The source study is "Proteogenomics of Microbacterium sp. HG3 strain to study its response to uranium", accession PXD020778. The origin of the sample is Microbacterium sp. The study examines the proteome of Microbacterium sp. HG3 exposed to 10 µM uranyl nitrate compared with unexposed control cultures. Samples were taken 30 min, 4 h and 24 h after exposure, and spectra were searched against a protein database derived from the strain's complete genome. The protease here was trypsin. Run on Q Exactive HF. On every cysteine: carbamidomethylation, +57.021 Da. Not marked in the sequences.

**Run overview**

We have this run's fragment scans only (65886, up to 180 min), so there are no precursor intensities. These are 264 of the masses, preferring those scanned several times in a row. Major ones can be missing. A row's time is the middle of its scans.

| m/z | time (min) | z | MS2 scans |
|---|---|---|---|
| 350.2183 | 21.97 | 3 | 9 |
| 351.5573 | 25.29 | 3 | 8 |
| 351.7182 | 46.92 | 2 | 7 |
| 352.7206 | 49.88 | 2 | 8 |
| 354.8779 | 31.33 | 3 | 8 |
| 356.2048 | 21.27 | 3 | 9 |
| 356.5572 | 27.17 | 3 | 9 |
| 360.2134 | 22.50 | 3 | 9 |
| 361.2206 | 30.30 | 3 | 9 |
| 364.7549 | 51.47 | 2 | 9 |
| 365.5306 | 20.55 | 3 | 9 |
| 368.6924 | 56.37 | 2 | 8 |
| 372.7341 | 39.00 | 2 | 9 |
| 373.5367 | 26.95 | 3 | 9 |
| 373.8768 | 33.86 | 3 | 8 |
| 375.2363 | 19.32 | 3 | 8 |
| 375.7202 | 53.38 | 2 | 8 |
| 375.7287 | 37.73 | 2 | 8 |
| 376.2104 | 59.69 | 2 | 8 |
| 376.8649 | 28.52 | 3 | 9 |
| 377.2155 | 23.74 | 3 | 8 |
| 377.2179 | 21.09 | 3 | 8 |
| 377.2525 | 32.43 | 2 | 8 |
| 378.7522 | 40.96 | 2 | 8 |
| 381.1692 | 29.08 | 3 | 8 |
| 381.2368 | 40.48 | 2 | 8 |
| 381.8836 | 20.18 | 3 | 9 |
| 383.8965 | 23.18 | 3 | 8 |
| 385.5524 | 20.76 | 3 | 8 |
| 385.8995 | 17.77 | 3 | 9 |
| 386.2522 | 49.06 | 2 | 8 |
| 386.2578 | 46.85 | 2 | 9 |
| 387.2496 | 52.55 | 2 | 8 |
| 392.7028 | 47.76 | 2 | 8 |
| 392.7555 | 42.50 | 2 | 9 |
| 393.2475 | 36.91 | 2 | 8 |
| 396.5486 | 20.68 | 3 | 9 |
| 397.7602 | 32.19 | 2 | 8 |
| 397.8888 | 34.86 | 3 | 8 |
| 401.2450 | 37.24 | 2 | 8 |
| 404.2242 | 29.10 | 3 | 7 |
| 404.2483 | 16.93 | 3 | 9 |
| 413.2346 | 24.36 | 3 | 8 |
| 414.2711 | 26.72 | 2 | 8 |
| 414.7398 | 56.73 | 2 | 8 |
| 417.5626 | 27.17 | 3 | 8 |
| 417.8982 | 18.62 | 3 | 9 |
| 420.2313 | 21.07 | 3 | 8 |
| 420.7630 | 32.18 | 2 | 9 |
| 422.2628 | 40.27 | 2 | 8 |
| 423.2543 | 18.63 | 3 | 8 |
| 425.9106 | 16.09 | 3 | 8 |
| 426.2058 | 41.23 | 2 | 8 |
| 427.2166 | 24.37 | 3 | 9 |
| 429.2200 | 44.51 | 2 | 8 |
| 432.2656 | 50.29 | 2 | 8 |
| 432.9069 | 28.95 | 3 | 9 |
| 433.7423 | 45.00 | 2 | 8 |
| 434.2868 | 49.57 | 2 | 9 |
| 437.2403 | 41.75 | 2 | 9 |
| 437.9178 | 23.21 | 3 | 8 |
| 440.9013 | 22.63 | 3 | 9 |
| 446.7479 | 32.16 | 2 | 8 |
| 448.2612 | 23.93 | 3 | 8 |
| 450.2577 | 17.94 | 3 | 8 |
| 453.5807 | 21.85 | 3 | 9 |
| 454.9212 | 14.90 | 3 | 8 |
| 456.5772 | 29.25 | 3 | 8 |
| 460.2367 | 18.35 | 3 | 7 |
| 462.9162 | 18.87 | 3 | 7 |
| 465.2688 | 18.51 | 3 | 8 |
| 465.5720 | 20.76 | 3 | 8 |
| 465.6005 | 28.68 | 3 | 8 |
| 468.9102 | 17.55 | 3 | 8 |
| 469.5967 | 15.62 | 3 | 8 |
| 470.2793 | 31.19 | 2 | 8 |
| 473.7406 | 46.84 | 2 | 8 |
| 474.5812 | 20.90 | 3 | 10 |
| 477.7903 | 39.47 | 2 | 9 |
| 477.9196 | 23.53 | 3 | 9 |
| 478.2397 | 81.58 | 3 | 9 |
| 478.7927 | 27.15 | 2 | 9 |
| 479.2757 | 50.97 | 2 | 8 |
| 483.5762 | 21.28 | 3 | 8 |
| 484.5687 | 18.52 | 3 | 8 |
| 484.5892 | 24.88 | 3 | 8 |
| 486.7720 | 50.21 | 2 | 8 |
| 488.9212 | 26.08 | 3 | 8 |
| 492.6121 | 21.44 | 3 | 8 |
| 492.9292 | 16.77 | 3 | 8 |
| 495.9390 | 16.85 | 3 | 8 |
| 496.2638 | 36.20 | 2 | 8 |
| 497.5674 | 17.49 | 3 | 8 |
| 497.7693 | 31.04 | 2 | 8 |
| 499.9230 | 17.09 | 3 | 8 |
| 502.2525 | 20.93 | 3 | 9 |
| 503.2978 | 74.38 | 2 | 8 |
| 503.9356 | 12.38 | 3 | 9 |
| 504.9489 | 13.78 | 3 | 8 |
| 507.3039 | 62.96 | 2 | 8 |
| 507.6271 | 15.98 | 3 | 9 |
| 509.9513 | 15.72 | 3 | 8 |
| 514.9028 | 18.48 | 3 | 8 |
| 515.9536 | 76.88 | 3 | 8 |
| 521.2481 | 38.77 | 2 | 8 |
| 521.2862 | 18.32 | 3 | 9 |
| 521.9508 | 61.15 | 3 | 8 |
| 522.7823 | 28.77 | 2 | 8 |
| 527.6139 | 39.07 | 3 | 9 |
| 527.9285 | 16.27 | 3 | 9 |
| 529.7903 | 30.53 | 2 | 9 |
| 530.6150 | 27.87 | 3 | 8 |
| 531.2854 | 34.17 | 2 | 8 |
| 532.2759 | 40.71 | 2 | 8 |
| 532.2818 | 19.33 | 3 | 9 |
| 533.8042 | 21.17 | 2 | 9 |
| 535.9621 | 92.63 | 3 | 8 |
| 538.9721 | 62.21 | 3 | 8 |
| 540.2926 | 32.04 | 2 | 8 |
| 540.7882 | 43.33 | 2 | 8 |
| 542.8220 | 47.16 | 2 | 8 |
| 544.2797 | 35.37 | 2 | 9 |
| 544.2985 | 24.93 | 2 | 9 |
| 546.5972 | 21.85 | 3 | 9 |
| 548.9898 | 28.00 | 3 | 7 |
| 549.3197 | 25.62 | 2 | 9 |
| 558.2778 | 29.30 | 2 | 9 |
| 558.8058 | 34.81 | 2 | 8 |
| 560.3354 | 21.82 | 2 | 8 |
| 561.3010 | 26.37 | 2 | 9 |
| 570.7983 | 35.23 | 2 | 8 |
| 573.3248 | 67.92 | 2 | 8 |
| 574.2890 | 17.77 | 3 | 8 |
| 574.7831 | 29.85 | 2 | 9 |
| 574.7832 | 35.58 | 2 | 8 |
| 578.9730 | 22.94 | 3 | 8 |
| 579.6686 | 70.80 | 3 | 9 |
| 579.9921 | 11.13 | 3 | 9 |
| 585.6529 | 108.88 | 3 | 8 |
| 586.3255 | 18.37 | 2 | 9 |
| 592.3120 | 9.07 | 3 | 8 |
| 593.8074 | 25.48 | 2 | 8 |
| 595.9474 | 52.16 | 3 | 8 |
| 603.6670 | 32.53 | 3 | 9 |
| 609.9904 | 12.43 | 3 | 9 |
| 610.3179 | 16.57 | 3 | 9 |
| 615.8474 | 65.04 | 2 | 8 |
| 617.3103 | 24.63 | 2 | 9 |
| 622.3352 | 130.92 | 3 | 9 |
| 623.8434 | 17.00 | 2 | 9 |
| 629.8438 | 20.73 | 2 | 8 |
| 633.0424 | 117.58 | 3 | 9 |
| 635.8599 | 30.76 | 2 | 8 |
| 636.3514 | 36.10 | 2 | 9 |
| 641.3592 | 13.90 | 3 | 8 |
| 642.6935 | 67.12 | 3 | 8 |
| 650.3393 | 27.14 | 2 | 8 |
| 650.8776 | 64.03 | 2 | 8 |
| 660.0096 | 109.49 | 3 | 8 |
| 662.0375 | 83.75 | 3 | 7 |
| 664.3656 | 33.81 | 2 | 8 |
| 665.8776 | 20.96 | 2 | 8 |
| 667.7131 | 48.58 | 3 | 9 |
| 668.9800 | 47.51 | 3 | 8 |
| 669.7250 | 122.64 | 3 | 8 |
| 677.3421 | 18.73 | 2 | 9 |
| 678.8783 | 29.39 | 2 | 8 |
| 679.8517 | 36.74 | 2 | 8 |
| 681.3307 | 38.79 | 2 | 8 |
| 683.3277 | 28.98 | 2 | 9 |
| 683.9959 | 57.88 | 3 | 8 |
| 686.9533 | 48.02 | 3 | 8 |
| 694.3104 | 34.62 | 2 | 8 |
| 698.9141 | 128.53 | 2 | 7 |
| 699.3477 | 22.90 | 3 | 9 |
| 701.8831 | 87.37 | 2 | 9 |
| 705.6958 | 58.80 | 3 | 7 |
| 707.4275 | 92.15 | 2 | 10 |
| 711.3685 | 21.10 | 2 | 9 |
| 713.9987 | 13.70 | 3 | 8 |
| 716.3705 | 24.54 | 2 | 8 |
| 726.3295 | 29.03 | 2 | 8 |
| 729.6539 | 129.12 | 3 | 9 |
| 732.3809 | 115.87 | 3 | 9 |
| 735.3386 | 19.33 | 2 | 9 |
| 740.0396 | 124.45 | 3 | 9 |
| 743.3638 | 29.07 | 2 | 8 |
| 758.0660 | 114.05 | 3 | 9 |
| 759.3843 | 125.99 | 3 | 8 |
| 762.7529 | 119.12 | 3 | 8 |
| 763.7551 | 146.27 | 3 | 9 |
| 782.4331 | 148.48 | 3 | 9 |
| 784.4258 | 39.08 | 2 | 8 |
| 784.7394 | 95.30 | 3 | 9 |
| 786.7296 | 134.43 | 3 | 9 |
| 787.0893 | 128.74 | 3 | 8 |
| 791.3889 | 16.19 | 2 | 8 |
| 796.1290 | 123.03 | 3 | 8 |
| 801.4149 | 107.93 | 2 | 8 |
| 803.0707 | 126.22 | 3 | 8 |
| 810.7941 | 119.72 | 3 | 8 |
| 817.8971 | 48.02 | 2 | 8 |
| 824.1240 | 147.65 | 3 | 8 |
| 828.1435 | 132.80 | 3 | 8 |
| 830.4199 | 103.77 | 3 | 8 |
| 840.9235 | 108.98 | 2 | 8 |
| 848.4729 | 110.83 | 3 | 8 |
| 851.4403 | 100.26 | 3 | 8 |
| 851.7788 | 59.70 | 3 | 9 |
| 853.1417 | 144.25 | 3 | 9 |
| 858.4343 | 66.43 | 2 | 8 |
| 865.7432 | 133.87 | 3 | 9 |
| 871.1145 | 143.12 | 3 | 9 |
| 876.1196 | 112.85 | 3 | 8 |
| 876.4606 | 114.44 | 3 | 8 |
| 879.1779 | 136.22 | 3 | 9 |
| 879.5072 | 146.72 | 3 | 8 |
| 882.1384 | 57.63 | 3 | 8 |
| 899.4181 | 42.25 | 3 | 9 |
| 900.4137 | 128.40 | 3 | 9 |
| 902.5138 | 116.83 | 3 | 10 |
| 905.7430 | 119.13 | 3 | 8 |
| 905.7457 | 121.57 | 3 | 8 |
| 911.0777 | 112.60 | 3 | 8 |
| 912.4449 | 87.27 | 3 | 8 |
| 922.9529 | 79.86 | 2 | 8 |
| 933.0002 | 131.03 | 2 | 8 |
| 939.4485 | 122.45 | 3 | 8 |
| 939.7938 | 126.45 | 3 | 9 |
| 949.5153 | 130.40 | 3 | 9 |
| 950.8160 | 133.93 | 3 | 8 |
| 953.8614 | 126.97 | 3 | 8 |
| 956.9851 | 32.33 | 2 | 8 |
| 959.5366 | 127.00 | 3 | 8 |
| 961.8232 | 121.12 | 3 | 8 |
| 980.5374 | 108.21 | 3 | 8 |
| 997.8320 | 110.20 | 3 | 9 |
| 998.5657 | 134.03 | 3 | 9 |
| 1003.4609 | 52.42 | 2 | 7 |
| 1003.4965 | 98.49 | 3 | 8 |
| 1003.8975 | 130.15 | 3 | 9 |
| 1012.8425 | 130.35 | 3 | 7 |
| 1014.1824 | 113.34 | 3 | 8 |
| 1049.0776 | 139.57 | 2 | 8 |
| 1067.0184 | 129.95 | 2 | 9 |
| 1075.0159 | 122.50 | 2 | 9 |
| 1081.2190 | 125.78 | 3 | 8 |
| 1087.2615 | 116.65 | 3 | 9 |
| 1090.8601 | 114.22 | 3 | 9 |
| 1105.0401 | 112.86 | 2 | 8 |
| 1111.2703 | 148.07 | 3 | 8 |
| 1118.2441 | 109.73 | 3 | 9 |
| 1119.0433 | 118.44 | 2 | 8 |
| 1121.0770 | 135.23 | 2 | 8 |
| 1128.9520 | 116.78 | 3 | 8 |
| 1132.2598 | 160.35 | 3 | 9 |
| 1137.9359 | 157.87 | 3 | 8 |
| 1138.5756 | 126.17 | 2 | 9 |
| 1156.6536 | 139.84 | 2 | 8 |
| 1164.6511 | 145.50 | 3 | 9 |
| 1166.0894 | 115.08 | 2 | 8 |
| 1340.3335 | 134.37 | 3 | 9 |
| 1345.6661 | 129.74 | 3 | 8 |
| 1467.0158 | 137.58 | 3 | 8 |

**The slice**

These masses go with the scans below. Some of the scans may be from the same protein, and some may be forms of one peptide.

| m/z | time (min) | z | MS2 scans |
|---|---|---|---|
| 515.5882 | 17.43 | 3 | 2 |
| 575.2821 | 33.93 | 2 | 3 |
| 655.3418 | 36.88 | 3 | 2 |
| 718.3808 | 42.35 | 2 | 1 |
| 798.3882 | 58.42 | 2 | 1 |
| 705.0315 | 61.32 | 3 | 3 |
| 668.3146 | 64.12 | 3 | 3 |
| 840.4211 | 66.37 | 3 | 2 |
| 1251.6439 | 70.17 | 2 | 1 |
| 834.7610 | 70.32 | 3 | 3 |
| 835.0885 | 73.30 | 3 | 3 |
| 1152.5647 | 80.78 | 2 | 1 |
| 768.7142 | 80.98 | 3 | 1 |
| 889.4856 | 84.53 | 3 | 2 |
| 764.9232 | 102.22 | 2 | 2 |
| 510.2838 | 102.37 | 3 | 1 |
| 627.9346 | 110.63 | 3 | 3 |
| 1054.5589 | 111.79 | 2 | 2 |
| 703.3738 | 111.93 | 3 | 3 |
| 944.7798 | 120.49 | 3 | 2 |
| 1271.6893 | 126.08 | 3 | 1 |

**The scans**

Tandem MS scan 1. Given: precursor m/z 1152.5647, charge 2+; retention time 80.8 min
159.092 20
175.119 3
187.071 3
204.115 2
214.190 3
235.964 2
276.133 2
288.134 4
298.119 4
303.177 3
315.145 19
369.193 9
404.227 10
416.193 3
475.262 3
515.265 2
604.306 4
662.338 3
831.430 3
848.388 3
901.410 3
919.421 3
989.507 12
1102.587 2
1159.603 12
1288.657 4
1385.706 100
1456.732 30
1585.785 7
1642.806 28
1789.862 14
Assignments:
175.119: y1 +R
303.177: y3 +GA
404.227: y4 +T
475.262: y5 +A
604.306: y6 +E
831.430: y8 +QV
989.507: y10 +SA
1102.587: y11 +L
1159.603: y12 +G
1288.657: y13 +E
1385.706: y14 +P
1456.732: y15 +A
1585.785: y16 +E
1642.806: y17 +G
1789.862: y18 +F
515.265: b4
662.338: b5 +F
848.388: b7 +GE
919.421: b8 +A
369.193: b3-H2O
901.410: b8-H2O
187.071: int. GE
276.133: int. QF
288.134: int. TW
315.145: int. WQ
416.193: int. TWQ
159.092: imm(W)
Putative peptide: VTWQFGEAPEGLSAQVEATGAR
Estimated confidence: near certain
Other possibilities: n/a

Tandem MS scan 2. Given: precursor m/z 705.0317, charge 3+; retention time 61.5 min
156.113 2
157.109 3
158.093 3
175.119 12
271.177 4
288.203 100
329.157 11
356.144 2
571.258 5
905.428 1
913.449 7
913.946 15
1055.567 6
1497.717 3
Assignments:
175.119: y1 +R
288.203: y2 +L
1055.567: y9
329.157: b3 +RGD
571.258: b6 +GGQ
913.449: b17++
157.109: y1-H2O
158.093: y1-NH3
271.177: y2-NH3
356.144: int. PEE
913.946: b17++ 13C
Putative peptide: RGDGGQPYARPEELLADLR
Estimated confidence: very likely
Other possibilities: n/a

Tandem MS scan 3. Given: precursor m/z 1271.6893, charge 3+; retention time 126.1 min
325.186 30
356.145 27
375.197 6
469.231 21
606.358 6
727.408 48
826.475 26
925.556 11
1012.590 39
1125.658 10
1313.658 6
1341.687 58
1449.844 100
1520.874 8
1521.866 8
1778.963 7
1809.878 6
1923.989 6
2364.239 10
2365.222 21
Assignments:
375.197: y3 +AER
727.408: y7
826.475: y8 +V
925.556: y9 +V
1012.590: y10 +S
1125.658: y11 +I
1449.844: y14 +PVQ
1520.874: y15 +A
1341.687: b12
1809.878: b16
2364.239: b22
325.186: int. PVQ
356.145: int. PEE
469.231: int. PEEL
1521.866: y15 13C
Putative peptide: RDWLLESGAELAPEELIIADAAPVQISVVPAAIAER
Estimated confidence: very likely
Other possibilities: n/a

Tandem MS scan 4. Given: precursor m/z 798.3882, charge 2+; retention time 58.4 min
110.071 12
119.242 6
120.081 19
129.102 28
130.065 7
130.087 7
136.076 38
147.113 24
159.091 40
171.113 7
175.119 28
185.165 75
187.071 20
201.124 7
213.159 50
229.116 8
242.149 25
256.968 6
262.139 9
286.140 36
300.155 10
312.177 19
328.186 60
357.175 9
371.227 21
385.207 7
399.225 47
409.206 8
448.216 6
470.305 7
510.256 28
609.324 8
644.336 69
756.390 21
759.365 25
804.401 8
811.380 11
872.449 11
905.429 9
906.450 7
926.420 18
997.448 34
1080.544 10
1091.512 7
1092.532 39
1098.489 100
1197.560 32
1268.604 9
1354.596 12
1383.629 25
Assignments:
147.113: y1 +K
262.139: y2 +D
409.206: y3 +F
510.256: y4 +T
609.324: y5 +V
811.380: y7 +SD
926.420: y8 +D
997.448: y9 +A
1098.489: y10 +T
1197.560: y11 +V
1268.604: y12 +A
1383.629: y13 +D
213.159: b2 +VL
328.186: b3 +D
399.225: b4 +A
129.102: y1-H2O
130.087: y1-NH3
185.165: a2
371.227: a4
171.113: int. AV
187.071: int. DA
201.124: int. VT
229.116: int. LD
286.140: int. DAV
300.155: int. LDA
120.081: imm(F)
Putative peptide: VLDAVTADSDVTFDK
Estimated confidence: very likely
Other possibilities: n/a

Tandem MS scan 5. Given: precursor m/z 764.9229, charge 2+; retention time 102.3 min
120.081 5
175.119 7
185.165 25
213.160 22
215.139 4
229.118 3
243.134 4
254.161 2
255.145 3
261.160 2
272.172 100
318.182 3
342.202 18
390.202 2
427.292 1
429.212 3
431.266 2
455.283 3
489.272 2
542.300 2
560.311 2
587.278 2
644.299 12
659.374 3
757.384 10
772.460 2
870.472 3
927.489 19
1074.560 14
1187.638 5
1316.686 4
Assignments:
175.119: y1 +R
272.172: y2 +P
587.278: y5 +AED
644.299: y6 +G
757.384: y7 +I
870.472: y8 +L
927.489: y9 +G
1074.560: y10 +F
1187.638: y11 +L
1316.686: y12 +E
213.160: b2 +LV
342.202: b3 +E
455.283: b4 +L
659.374: b6 +FG
772.460: b7 +L
254.161: y2-H2O
255.145: y2-NH3
185.165: a2
427.292: a4
215.139: int. EL-CO
229.118: int. VE
243.134: int. EL
261.160: int. LF
318.182: int. LFG
390.202: int. ELF
431.266: int. LFGL
489.272: int. VELF
120.081: imm(F)
Putative peptide: LVELFGLIGAEDPR
Estimated confidence: near certain
Other possibilities: n/a
From: Tetratricopeptide repeat protein (NMQ05_09540, A0ACD4B1L1, Microbacterium maritypicum)

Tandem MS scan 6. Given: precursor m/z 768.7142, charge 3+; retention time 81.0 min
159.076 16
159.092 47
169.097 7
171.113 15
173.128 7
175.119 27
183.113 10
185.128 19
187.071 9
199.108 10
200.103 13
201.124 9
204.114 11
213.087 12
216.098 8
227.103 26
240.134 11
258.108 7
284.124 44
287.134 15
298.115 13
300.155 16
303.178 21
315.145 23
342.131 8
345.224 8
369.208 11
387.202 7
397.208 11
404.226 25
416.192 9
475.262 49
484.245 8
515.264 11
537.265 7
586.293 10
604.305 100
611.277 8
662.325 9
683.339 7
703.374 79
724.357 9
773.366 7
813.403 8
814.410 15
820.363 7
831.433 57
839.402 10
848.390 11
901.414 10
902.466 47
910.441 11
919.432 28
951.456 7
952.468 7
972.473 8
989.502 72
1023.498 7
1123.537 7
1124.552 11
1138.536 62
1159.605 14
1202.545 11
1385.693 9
Same neutral mass as scan 1, in a different charge state and at about the same time. Recurring here: that scan's y3, y4, y5, y6, y8, y10, y12 and y14.
Assignments:
175.119: y1 +R
303.178: y3 +GA
404.226: y4 +T
475.262: y5 +A
604.305: y6 +E
703.374: y7 +V
831.433: y8 +Q
902.466: y9 +A
989.502: y10 +S
1159.605: y12 +GL
1385.693: y14 +PE
201.124: b2 +VT
387.202: b3 +W
515.264: b4 +Q
662.325: b5 +F
848.390: b7 +GE
919.432: b8 +A
1202.545: b11 +PEG
586.293: y6-H2O
814.410: y8-NH3
972.473: y10-NH3
183.113: b2-H2O
901.414: b8-H2O
173.128: a2
159.076: int. SA
169.097: int. AP
171.113: int. GL
187.071: int. GE
199.108: int. PE-CO
200.103: int. AQ
227.103: int. PE
258.108: int. GEA
284.124: int. PEG
287.134: int. SAQ
300.155: int. EGL
315.145: int. WQ
397.208: int. PEGL
416.192: int. TWQ
159.092: imm(W)
Putative peptide: VTWQFGEAPEGLSAQVEATGAR
Estimated confidence: near certain
Other possibilities: n/a

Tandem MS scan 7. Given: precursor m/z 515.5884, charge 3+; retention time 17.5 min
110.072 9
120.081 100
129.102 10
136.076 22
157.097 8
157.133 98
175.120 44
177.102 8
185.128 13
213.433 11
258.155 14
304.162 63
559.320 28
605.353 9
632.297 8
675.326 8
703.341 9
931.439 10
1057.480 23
Assignments:
175.120: y1 +R
304.162: y2 +E
632.297: y5 +VND
703.341: y6 +A
931.439: y8 +PM
185.128: b2 +AI
157.133: a2
Putative peptide: AITGRDPMAVNDER
Estimated confidence: very likely
Other possibilities: n/a

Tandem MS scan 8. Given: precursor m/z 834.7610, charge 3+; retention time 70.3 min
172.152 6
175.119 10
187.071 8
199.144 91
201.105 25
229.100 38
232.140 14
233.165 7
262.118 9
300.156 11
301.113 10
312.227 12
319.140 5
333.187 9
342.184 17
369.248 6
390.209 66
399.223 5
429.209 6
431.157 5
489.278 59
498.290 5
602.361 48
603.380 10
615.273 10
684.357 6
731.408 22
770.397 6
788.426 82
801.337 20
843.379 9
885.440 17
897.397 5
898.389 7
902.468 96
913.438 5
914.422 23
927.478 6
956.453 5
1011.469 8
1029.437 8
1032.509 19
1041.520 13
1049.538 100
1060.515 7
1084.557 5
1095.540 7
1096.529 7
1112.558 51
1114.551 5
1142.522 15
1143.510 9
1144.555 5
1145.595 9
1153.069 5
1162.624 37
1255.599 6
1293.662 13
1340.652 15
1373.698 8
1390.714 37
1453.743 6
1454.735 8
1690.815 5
Assignments:
175.119: y1 +R
232.140: y2 +G
333.187: y3 +T
390.209: y4 +G
489.278: y5 +V
602.361: y6 +I
731.408: y7 +E
788.426: y8 +G
902.468: y9 +N
1049.538: y10 +F
1162.624: y11 +L
1293.662: y12 +M
1390.714: y13 +P
1690.815: y16 +DNA
199.144: b2 +VV
312.227: b3 +I
369.248: b4 +G
498.290: b5 +E
684.357: b7 +GE
927.478: b9 +KD
1041.520: b10 +N
1112.558: b11 +A
1340.652: b13 +PM
1453.743: b14 +L
885.440: y9-NH3
1032.509: y10-NH3
1145.595: y11-NH3
1373.698: y13-NH3
1095.540: b11-NH3
1084.557: a11
187.071: int. GE
201.105: int. PM-CO
229.100: int. PM
262.118: int. FN
300.156: int. IGE
301.113: int. DNA
319.140: int. FNG
342.184: int. PML
399.223: int. VIGE
429.209: int. KDNA
1454.735: b14 13C
Putative peptide: VVIGEGEKDNAPMLFNGEIVGTGR
Estimated confidence: near certain
Other possibilities: n/a

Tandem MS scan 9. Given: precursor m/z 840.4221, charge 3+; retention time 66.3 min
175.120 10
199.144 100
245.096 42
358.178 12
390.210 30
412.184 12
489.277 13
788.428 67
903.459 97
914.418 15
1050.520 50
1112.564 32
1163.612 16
Compared with scan 8, the neutral mass is about 16.98 Da heavier. Recurring here: scan 8's b2, b11, y1, y4, y5 and y8.
Assignments:
175.120: y1 +R
390.210: y4 +GTG
489.277: y5 +V
788.428: y8 +GEI
903.459: y9 +N[Deamidated]
1050.520: y10 +F
1163.612: y11 +L
199.144: b2 +VV
1112.564: b11
245.096: int. PM[Oxidation]
358.178: int. PM[Oxidation]L
Putative peptide: VVIGEGEKDNAPM[Oxidation]LFN[Deamidated]GEIVGTGR
Estimated confidence: very likely
Other possibilities: n/a

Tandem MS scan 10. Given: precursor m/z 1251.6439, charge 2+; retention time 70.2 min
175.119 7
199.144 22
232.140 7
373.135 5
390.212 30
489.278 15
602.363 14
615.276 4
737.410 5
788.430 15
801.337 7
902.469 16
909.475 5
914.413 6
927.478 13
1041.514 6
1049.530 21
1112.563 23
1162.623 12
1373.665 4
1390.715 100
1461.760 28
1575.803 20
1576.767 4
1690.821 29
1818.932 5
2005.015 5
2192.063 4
The same neutral mass as scan 8, in a different charge state and at about the same time. Recurring here: that scan's y5, y6, y8, y9, y10, y11, y13 and y16.
Assignments:
175.119: y1 +R
232.140: y2 +G
390.212: y4 +GT
489.278: y5 +V
602.363: y6 +I
788.430: y8 +GE
902.469: y9 +N
1049.530: y10 +F
1162.623: y11 +L
1390.715: y13 +PM
1461.760: y14 +A
1575.803: y15 +N
1690.821: y16 +D
1818.932: y17 +K
199.144: b2 +VV
927.478: b9
1041.514: b10 +N
1112.563: b11 +A
909.475: b9-H2O
373.135: int. GEGE
Putative peptide: VVIGEGEKDNAPMLFNGEIVGTGR
Estimated confidence: very likely
Other possibilities: n/a

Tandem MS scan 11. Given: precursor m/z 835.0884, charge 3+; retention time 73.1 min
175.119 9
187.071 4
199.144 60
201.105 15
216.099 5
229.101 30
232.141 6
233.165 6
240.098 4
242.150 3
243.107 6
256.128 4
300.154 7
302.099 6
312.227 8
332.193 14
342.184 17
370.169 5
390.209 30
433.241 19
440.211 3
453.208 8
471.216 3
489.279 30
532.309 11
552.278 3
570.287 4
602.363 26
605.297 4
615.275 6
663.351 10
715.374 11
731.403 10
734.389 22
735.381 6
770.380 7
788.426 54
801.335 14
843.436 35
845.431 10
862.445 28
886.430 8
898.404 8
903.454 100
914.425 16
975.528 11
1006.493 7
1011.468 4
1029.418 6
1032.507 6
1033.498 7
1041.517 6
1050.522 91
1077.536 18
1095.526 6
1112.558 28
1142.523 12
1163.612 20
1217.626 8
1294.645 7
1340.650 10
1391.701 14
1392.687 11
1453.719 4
Compared with scan 10, this peptide measures about 0.97 Da heavier. Shared peaks include scan 10's b10, b11, y1, y2, y4, y5, y6 and y8. Shifted by that mass: scan 10's y9 to 903.454, y10 to 1050.522, y11 to 1163.612, y13 to 1391.701.
Assignments:
175.119: y1 +R
232.141: y2 +G
390.209: y4 +GT
489.279: y5 +V
602.363: y6 +I
731.403: y7 +E
788.426: y8 +G
903.454: y9 +N[Deamidated]
1050.522: y10 +F
1163.612: y11 +L
1294.645: y12 +M
1391.701: y13 +P
199.144: b2 +VV
312.227: b3 +I
1041.517: b10
1112.558: b11 +A
1340.650: b13 +PM
1453.719: b14 +L
886.430: y9-NH3
1032.507: y10-H2O
1033.498: y10-NH3
1095.526: b11-NH3
1077.536: b21-NH3++
187.071: int. GE
201.105: int. PM-CO
216.099: int. GTG
229.101: int. PM
300.154: int. IGE
302.099: int. N[Deamidated]GE
342.184: int. PML
Putative peptide: VVIGEGEKDNAPMLFN[Deamidated]GEIVGTGR
Estimated confidence: near certain
Other possibilities: n/a

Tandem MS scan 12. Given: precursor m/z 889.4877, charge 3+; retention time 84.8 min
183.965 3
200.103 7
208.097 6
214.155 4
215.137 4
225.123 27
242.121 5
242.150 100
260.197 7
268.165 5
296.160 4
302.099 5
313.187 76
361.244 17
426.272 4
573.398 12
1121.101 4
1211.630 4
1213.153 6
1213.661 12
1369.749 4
Assignments:
260.197: y2 +IK
361.244: y3 +T
573.398: y5 +VL
242.150: b2 +IQ
313.187: b3 +A
426.272: b4 +L
225.123: b2-NH3
296.160: b3-NH3
214.155: a2
200.103: int. QA
215.137: int. LT
302.099: int. DGE
Putative peptide: IQALDGEVDLEIRPGVQSGDVLTIK with an M+1 precursor
Estimated confidence: very likely
Other possibilities: n/a

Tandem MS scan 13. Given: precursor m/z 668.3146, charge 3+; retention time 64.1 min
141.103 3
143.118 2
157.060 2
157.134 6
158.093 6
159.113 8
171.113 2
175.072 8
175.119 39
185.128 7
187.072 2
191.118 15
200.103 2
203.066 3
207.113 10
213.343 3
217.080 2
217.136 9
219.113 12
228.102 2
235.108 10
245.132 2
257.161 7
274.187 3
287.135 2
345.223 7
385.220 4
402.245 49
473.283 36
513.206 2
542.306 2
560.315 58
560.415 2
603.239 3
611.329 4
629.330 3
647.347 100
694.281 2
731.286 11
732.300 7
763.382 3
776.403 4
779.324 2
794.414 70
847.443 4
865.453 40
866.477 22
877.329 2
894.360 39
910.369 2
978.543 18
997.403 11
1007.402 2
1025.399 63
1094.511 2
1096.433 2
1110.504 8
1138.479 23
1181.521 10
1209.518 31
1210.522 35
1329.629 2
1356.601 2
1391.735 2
Assignments:
175.119: y1 +R
274.187: y2 +V
345.223: y3 +A
402.245: y4 +G
473.283: y5 +A
560.315: y6 +S
647.347: y7 +S
794.414: y8 +F
865.453: y9 +A
978.543: y10 +L
203.066: b2 +DS
603.239: b5 +EDR
894.360: b7 +QY
1025.399: b8 +M
513.206: b8++
1138.479: b9 +L
1209.518: b10 +A
1356.601: b11 +F
158.093: y1-NH3
257.161: y2-NH3
385.220: y4-NH3
542.306: y6-H2O
629.330: y7-H2O
776.403: y8-H2O
847.443: y9-H2O
877.329: b7-NH3
175.072: a2
997.403: a8
1181.521: a10
143.118: int. AV-CO
157.134: int. LA-CO
171.113: int. AV
185.128: int. LA
191.118: int. AF-CO
200.103: int. AGA
207.113: int. FS-CO
217.080: int. SE
217.136: int. ML-CO
219.113: int. AF
235.108: int. FS
245.132: int. ML
287.135: int. SAGA
1210.522: b10 13C
Putative peptide: DSEDRQYMLAFSSAGAVR
Estimated confidence: near certain
Other possibilities: n/a

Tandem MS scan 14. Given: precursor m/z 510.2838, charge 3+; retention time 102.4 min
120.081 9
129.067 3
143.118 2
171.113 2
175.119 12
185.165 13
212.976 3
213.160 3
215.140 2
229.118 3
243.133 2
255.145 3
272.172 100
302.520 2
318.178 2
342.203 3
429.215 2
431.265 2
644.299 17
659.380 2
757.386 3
Same neutral mass as scan 5, at another charge and at about the same time. Recurring here: that scan's b2, b3, b6, y1, y2, y6 and y7.
Assignments:
175.119: y1 +R
272.172: y2 +P
644.299: y6
757.386: y7 +I
213.160: b2 +LV
342.203: b3 +E
659.380: b6 +LFG
255.145: y2-NH3
185.165: a2
129.067: int. GA
143.118: int. GL-CO
171.113: int. GL
215.140: int. EL-CO
229.118: int. VE
243.133: int. EL
318.178: int. LFG
431.265: int. LFGL
120.081: imm(F)
Putative peptide: LVELFGLIGAEDPR
Estimated confidence: near certain
Other possibilities: n/a
From: Tetratricopeptide repeat protein (NMQ05_09540, A0ACD4B1L1, Microbacterium maritypicum)

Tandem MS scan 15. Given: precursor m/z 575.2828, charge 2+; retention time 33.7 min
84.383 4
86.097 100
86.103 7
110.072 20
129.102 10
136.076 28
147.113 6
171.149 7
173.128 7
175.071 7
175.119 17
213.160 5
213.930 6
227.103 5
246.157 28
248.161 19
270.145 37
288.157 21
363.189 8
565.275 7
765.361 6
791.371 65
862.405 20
Assignments:
175.119: y1 +R
246.157: y2 +A
565.275: y5 +GFD
791.371: y7 +PE
862.405: y8 +A
175.071: b2 +SS
288.157: b3 +I
270.145: b3-H2O
227.103: int. PE
86.097: imm(L/I)
Putative peptide: SSIAPEGFDAR
Estimated confidence: near certain
Other possibilities: n/a

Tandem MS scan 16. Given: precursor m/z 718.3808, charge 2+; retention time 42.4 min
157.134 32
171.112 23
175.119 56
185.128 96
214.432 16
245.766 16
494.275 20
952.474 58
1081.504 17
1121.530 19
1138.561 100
Assignments:
175.119: y1 +R
494.275: y4 +TAF
952.474: y8
1138.561: y10 +GE
185.128: b2 +IA
1121.530: y10-NH3
157.134: a2
171.112: int. LG
Putative peptide: IALGETTQQTAFR
Estimated confidence: very likely
Other possibilities: n/a

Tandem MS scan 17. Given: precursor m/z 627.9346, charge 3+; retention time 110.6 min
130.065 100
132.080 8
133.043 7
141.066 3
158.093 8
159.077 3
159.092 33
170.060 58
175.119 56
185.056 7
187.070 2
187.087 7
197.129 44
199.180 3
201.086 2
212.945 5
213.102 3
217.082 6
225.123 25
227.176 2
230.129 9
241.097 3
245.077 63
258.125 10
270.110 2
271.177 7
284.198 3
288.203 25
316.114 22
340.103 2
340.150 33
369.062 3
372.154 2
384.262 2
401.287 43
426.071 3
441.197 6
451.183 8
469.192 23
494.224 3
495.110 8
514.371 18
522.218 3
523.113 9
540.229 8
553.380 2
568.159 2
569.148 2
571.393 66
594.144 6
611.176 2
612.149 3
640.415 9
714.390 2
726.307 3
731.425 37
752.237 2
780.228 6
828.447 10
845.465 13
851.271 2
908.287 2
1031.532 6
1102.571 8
Assignments: no assignments
Putative peptide: no peptide assigned

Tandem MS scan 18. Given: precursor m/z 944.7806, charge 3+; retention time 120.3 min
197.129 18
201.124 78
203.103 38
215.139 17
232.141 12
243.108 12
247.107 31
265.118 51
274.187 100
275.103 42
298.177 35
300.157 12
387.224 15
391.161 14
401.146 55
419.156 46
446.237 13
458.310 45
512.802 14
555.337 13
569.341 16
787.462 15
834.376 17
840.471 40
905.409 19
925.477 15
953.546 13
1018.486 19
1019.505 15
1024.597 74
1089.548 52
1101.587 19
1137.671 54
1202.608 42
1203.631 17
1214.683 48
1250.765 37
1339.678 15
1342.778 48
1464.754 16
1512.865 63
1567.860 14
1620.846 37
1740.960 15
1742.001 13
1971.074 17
Assignments:
274.187: y2 +VR
446.237: y4 +GD
834.376: y8
905.409: y9 +A
1018.486: y10 +L
1089.548: y11 +A
1202.608: y12 +I
1339.678: y13 +H
1620.846: y16 +PLA
275.103: b2-H2O
419.156: b4-H2O
265.118: a2
300.157: int. DLA
Putative peptide: EYGSLGCSGDLAPLAHIALAAMGEGDVR with an M+2 precursor
Estimated confidence: very likely
Other possibilities: n/a

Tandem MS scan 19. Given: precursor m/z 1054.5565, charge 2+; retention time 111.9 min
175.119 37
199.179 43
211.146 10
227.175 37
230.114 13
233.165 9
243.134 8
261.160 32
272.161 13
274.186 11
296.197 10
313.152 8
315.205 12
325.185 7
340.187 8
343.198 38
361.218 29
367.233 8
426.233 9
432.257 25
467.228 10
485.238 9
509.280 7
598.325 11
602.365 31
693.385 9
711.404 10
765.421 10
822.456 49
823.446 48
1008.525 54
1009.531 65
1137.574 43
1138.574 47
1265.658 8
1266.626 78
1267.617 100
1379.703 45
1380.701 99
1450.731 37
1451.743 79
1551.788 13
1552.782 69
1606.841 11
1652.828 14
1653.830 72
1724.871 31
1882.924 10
Assignments:
175.119: y1 +R
274.186: y2 +V
361.218: y3 +S
432.257: y4 +A
602.365: y6 +GL
765.421: y7 +Y
822.456: y8 +G
1008.525: y9 +W
1137.574: y10 +E
1266.626: y11 +E
1379.703: y12 +L
1450.731: y13 +A
1551.788: y14 +T
1652.828: y15 +T
227.175: b2 +IL
296.197: b3-H2O
367.233: b4-H2O
711.404: b8-H2O
199.179: a2
230.114: int. SAA
243.134: int. LE
272.161: int. LSA
343.198: int. LSAA
1009.531: y9 13C
1138.574: y10 13C
Putative peptide: ILSAATTALEEWGYGLASVR
Estimated confidence: near certain
Other possibilities: n/a

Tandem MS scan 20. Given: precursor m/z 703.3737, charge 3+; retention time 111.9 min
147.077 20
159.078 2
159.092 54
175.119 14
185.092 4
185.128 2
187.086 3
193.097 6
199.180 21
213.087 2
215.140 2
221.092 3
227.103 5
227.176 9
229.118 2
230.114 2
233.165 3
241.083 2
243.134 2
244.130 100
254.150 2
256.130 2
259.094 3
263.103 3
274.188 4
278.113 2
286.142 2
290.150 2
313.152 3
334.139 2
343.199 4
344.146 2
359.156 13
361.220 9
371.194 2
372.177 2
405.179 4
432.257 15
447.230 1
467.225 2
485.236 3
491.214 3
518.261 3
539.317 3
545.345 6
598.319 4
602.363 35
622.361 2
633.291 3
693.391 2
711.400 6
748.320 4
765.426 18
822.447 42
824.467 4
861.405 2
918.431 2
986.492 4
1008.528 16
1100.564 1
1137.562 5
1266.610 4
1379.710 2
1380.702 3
The same neutral mass as scan 19, in a different charge state and at about the same time. Recurring here: that scan's y3, y4, y6, y7, y8, y9, y10 and y11.
Assignments:
175.119: y1 +R
274.188: y2 +V
361.220: y3 +S
432.257: y4 +A
545.345: y5 +L
602.363: y6 +G
765.426: y7 +Y
822.447: y8 +G
1008.528: y9 +W
1137.562: y10 +E
1266.610: y11 +E
227.176: b2 +IL
539.317: b6-H2O
711.400: b8-H2O
199.180: a2
159.078: int. SA
185.128: int. AL
193.097: int. GY-CO
215.140: int. LE-CO
221.092: int. GY
230.114: int. SAA
241.083: int. EE-H2O
243.134: int. LE
244.130: int. AAT
259.094: int. EE
278.113: int. GYG
343.199: int. LSAA
372.177: int. LEE
159.092: imm(W)
Putative peptide: ILSAATTALEEWGYGLASVR
Estimated confidence: near certain
Other possibilities: n/a

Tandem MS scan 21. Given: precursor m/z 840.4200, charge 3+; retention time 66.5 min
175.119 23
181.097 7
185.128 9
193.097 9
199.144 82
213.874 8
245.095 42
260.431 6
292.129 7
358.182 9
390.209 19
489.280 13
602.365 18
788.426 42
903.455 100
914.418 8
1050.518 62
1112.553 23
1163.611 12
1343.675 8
Same precursor as scan 9 and at about the same time. The peaks in common include that scan's b11, y1, y4, y5, y8, y9, y10 and y11.
Assignments:
175.119: y1 +R
390.209: y4 +GTG
489.280: y5 +V
602.365: y6 +I
788.426: y8 +GE
903.455: y9 +N[Deamidated]
1050.518: y10 +F
1163.611: y11 +L
199.144: b2 +VV
1112.553: b11
245.095: int. PM[Oxidation]
Putative peptide: VVIGEGEKDNAPM[Oxidation]LFN[Deamidated]GEIVGTGR
Estimated confidence: very likely
Other possibilities: n/a

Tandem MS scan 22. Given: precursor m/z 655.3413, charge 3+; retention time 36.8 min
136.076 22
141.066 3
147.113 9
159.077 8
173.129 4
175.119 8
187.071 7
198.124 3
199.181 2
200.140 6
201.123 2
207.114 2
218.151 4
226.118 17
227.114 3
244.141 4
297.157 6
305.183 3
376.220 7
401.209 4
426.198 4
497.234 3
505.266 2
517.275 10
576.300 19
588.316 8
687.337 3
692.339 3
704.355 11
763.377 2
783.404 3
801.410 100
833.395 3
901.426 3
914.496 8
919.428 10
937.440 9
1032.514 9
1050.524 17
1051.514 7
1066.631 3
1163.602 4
Assignments:
147.113: y1 +K
218.151: y2 +A
305.183: y3 +S
376.220: y4 +A
505.266: y5 +E
576.300: y6 +A
704.355: y7 +Q
801.410: y8 +P
401.209: y8++
914.496: y9 +L
200.140: b2 +AK
692.339: b7
763.377: b8 +A
937.440: b10 +SS
1050.524: b11 +L
1163.602: b12 +L
201.123: y2-NH3
687.337: y7-NH3
783.404: y8-H2O
919.428: b10-H2O
1032.514: b11-H2O
141.066: int. TG-H2O
159.077: int. TG
198.124: int. PQ-CO
226.118: int. PQ
297.157: int. PQA
426.198: int. PQAE
497.234: int. PQAEA
136.076: imm(Y)
Putative peptide: AKTGGNYASSLLPQAEASAK
Estimated confidence: near certain
Other possibilities: n/a

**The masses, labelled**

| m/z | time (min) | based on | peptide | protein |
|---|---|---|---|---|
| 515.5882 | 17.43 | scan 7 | AITGRDPMAVNDER | - |
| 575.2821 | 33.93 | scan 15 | SSIAPEGFDAR | - |
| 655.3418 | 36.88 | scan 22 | AKTGGNYASSLLPQAEASAK | - |
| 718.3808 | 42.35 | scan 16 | IALGETTQQTAFR | - |
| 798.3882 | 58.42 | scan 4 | VLDAVTADSDVTFDK | - |
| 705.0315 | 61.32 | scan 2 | RGDGGQPYARPEELLADLR | - |
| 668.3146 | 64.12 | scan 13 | DSEDRQYMLAFSSAGAVR | - |
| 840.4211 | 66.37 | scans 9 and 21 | VVIGEGEKDNAPM[Oxidation]LFN[Deamidated]GEIVGTGR | - |
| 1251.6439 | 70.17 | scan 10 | VVIGEGEKDNAPMLFNGEIVGTGR | - |
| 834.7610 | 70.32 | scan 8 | VVIGEGEKDNAPMLFNGEIVGTGR | - |
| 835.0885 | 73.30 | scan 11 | VVIGEGEKDNAPMLFN[Deamidated]GEIVGTGR | - |
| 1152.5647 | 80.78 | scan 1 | VTWQFGEAPEGLSAQVEATGAR | - |
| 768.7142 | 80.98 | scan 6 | VTWQFGEAPEGLSAQVEATGAR | - |
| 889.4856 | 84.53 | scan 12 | IQALDGEVDLEIRPGVQSGDVLTIK with an M+1 precursor | - |
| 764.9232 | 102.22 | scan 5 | LVELFGLIGAEDPR | Tetratricopeptide repeat protein (A0ACD4B1L1) |
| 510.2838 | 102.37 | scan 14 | LVELFGLIGAEDPR | Tetratricopeptide repeat protein (A0ACD4B1L1) |
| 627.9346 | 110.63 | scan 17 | not assigned | - |
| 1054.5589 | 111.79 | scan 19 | ILSAATTALEEWGYGLASVR | - |
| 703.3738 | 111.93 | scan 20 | ILSAATTALEEWGYGLASVR | - |
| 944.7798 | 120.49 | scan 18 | EYGSLGCSGDLAPLAHIALAAMGEGDVR with an M+2 precursor | - |
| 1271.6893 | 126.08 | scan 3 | RDWLLESGAELAPEELIIADAAPVQISVVPAAIAER | - |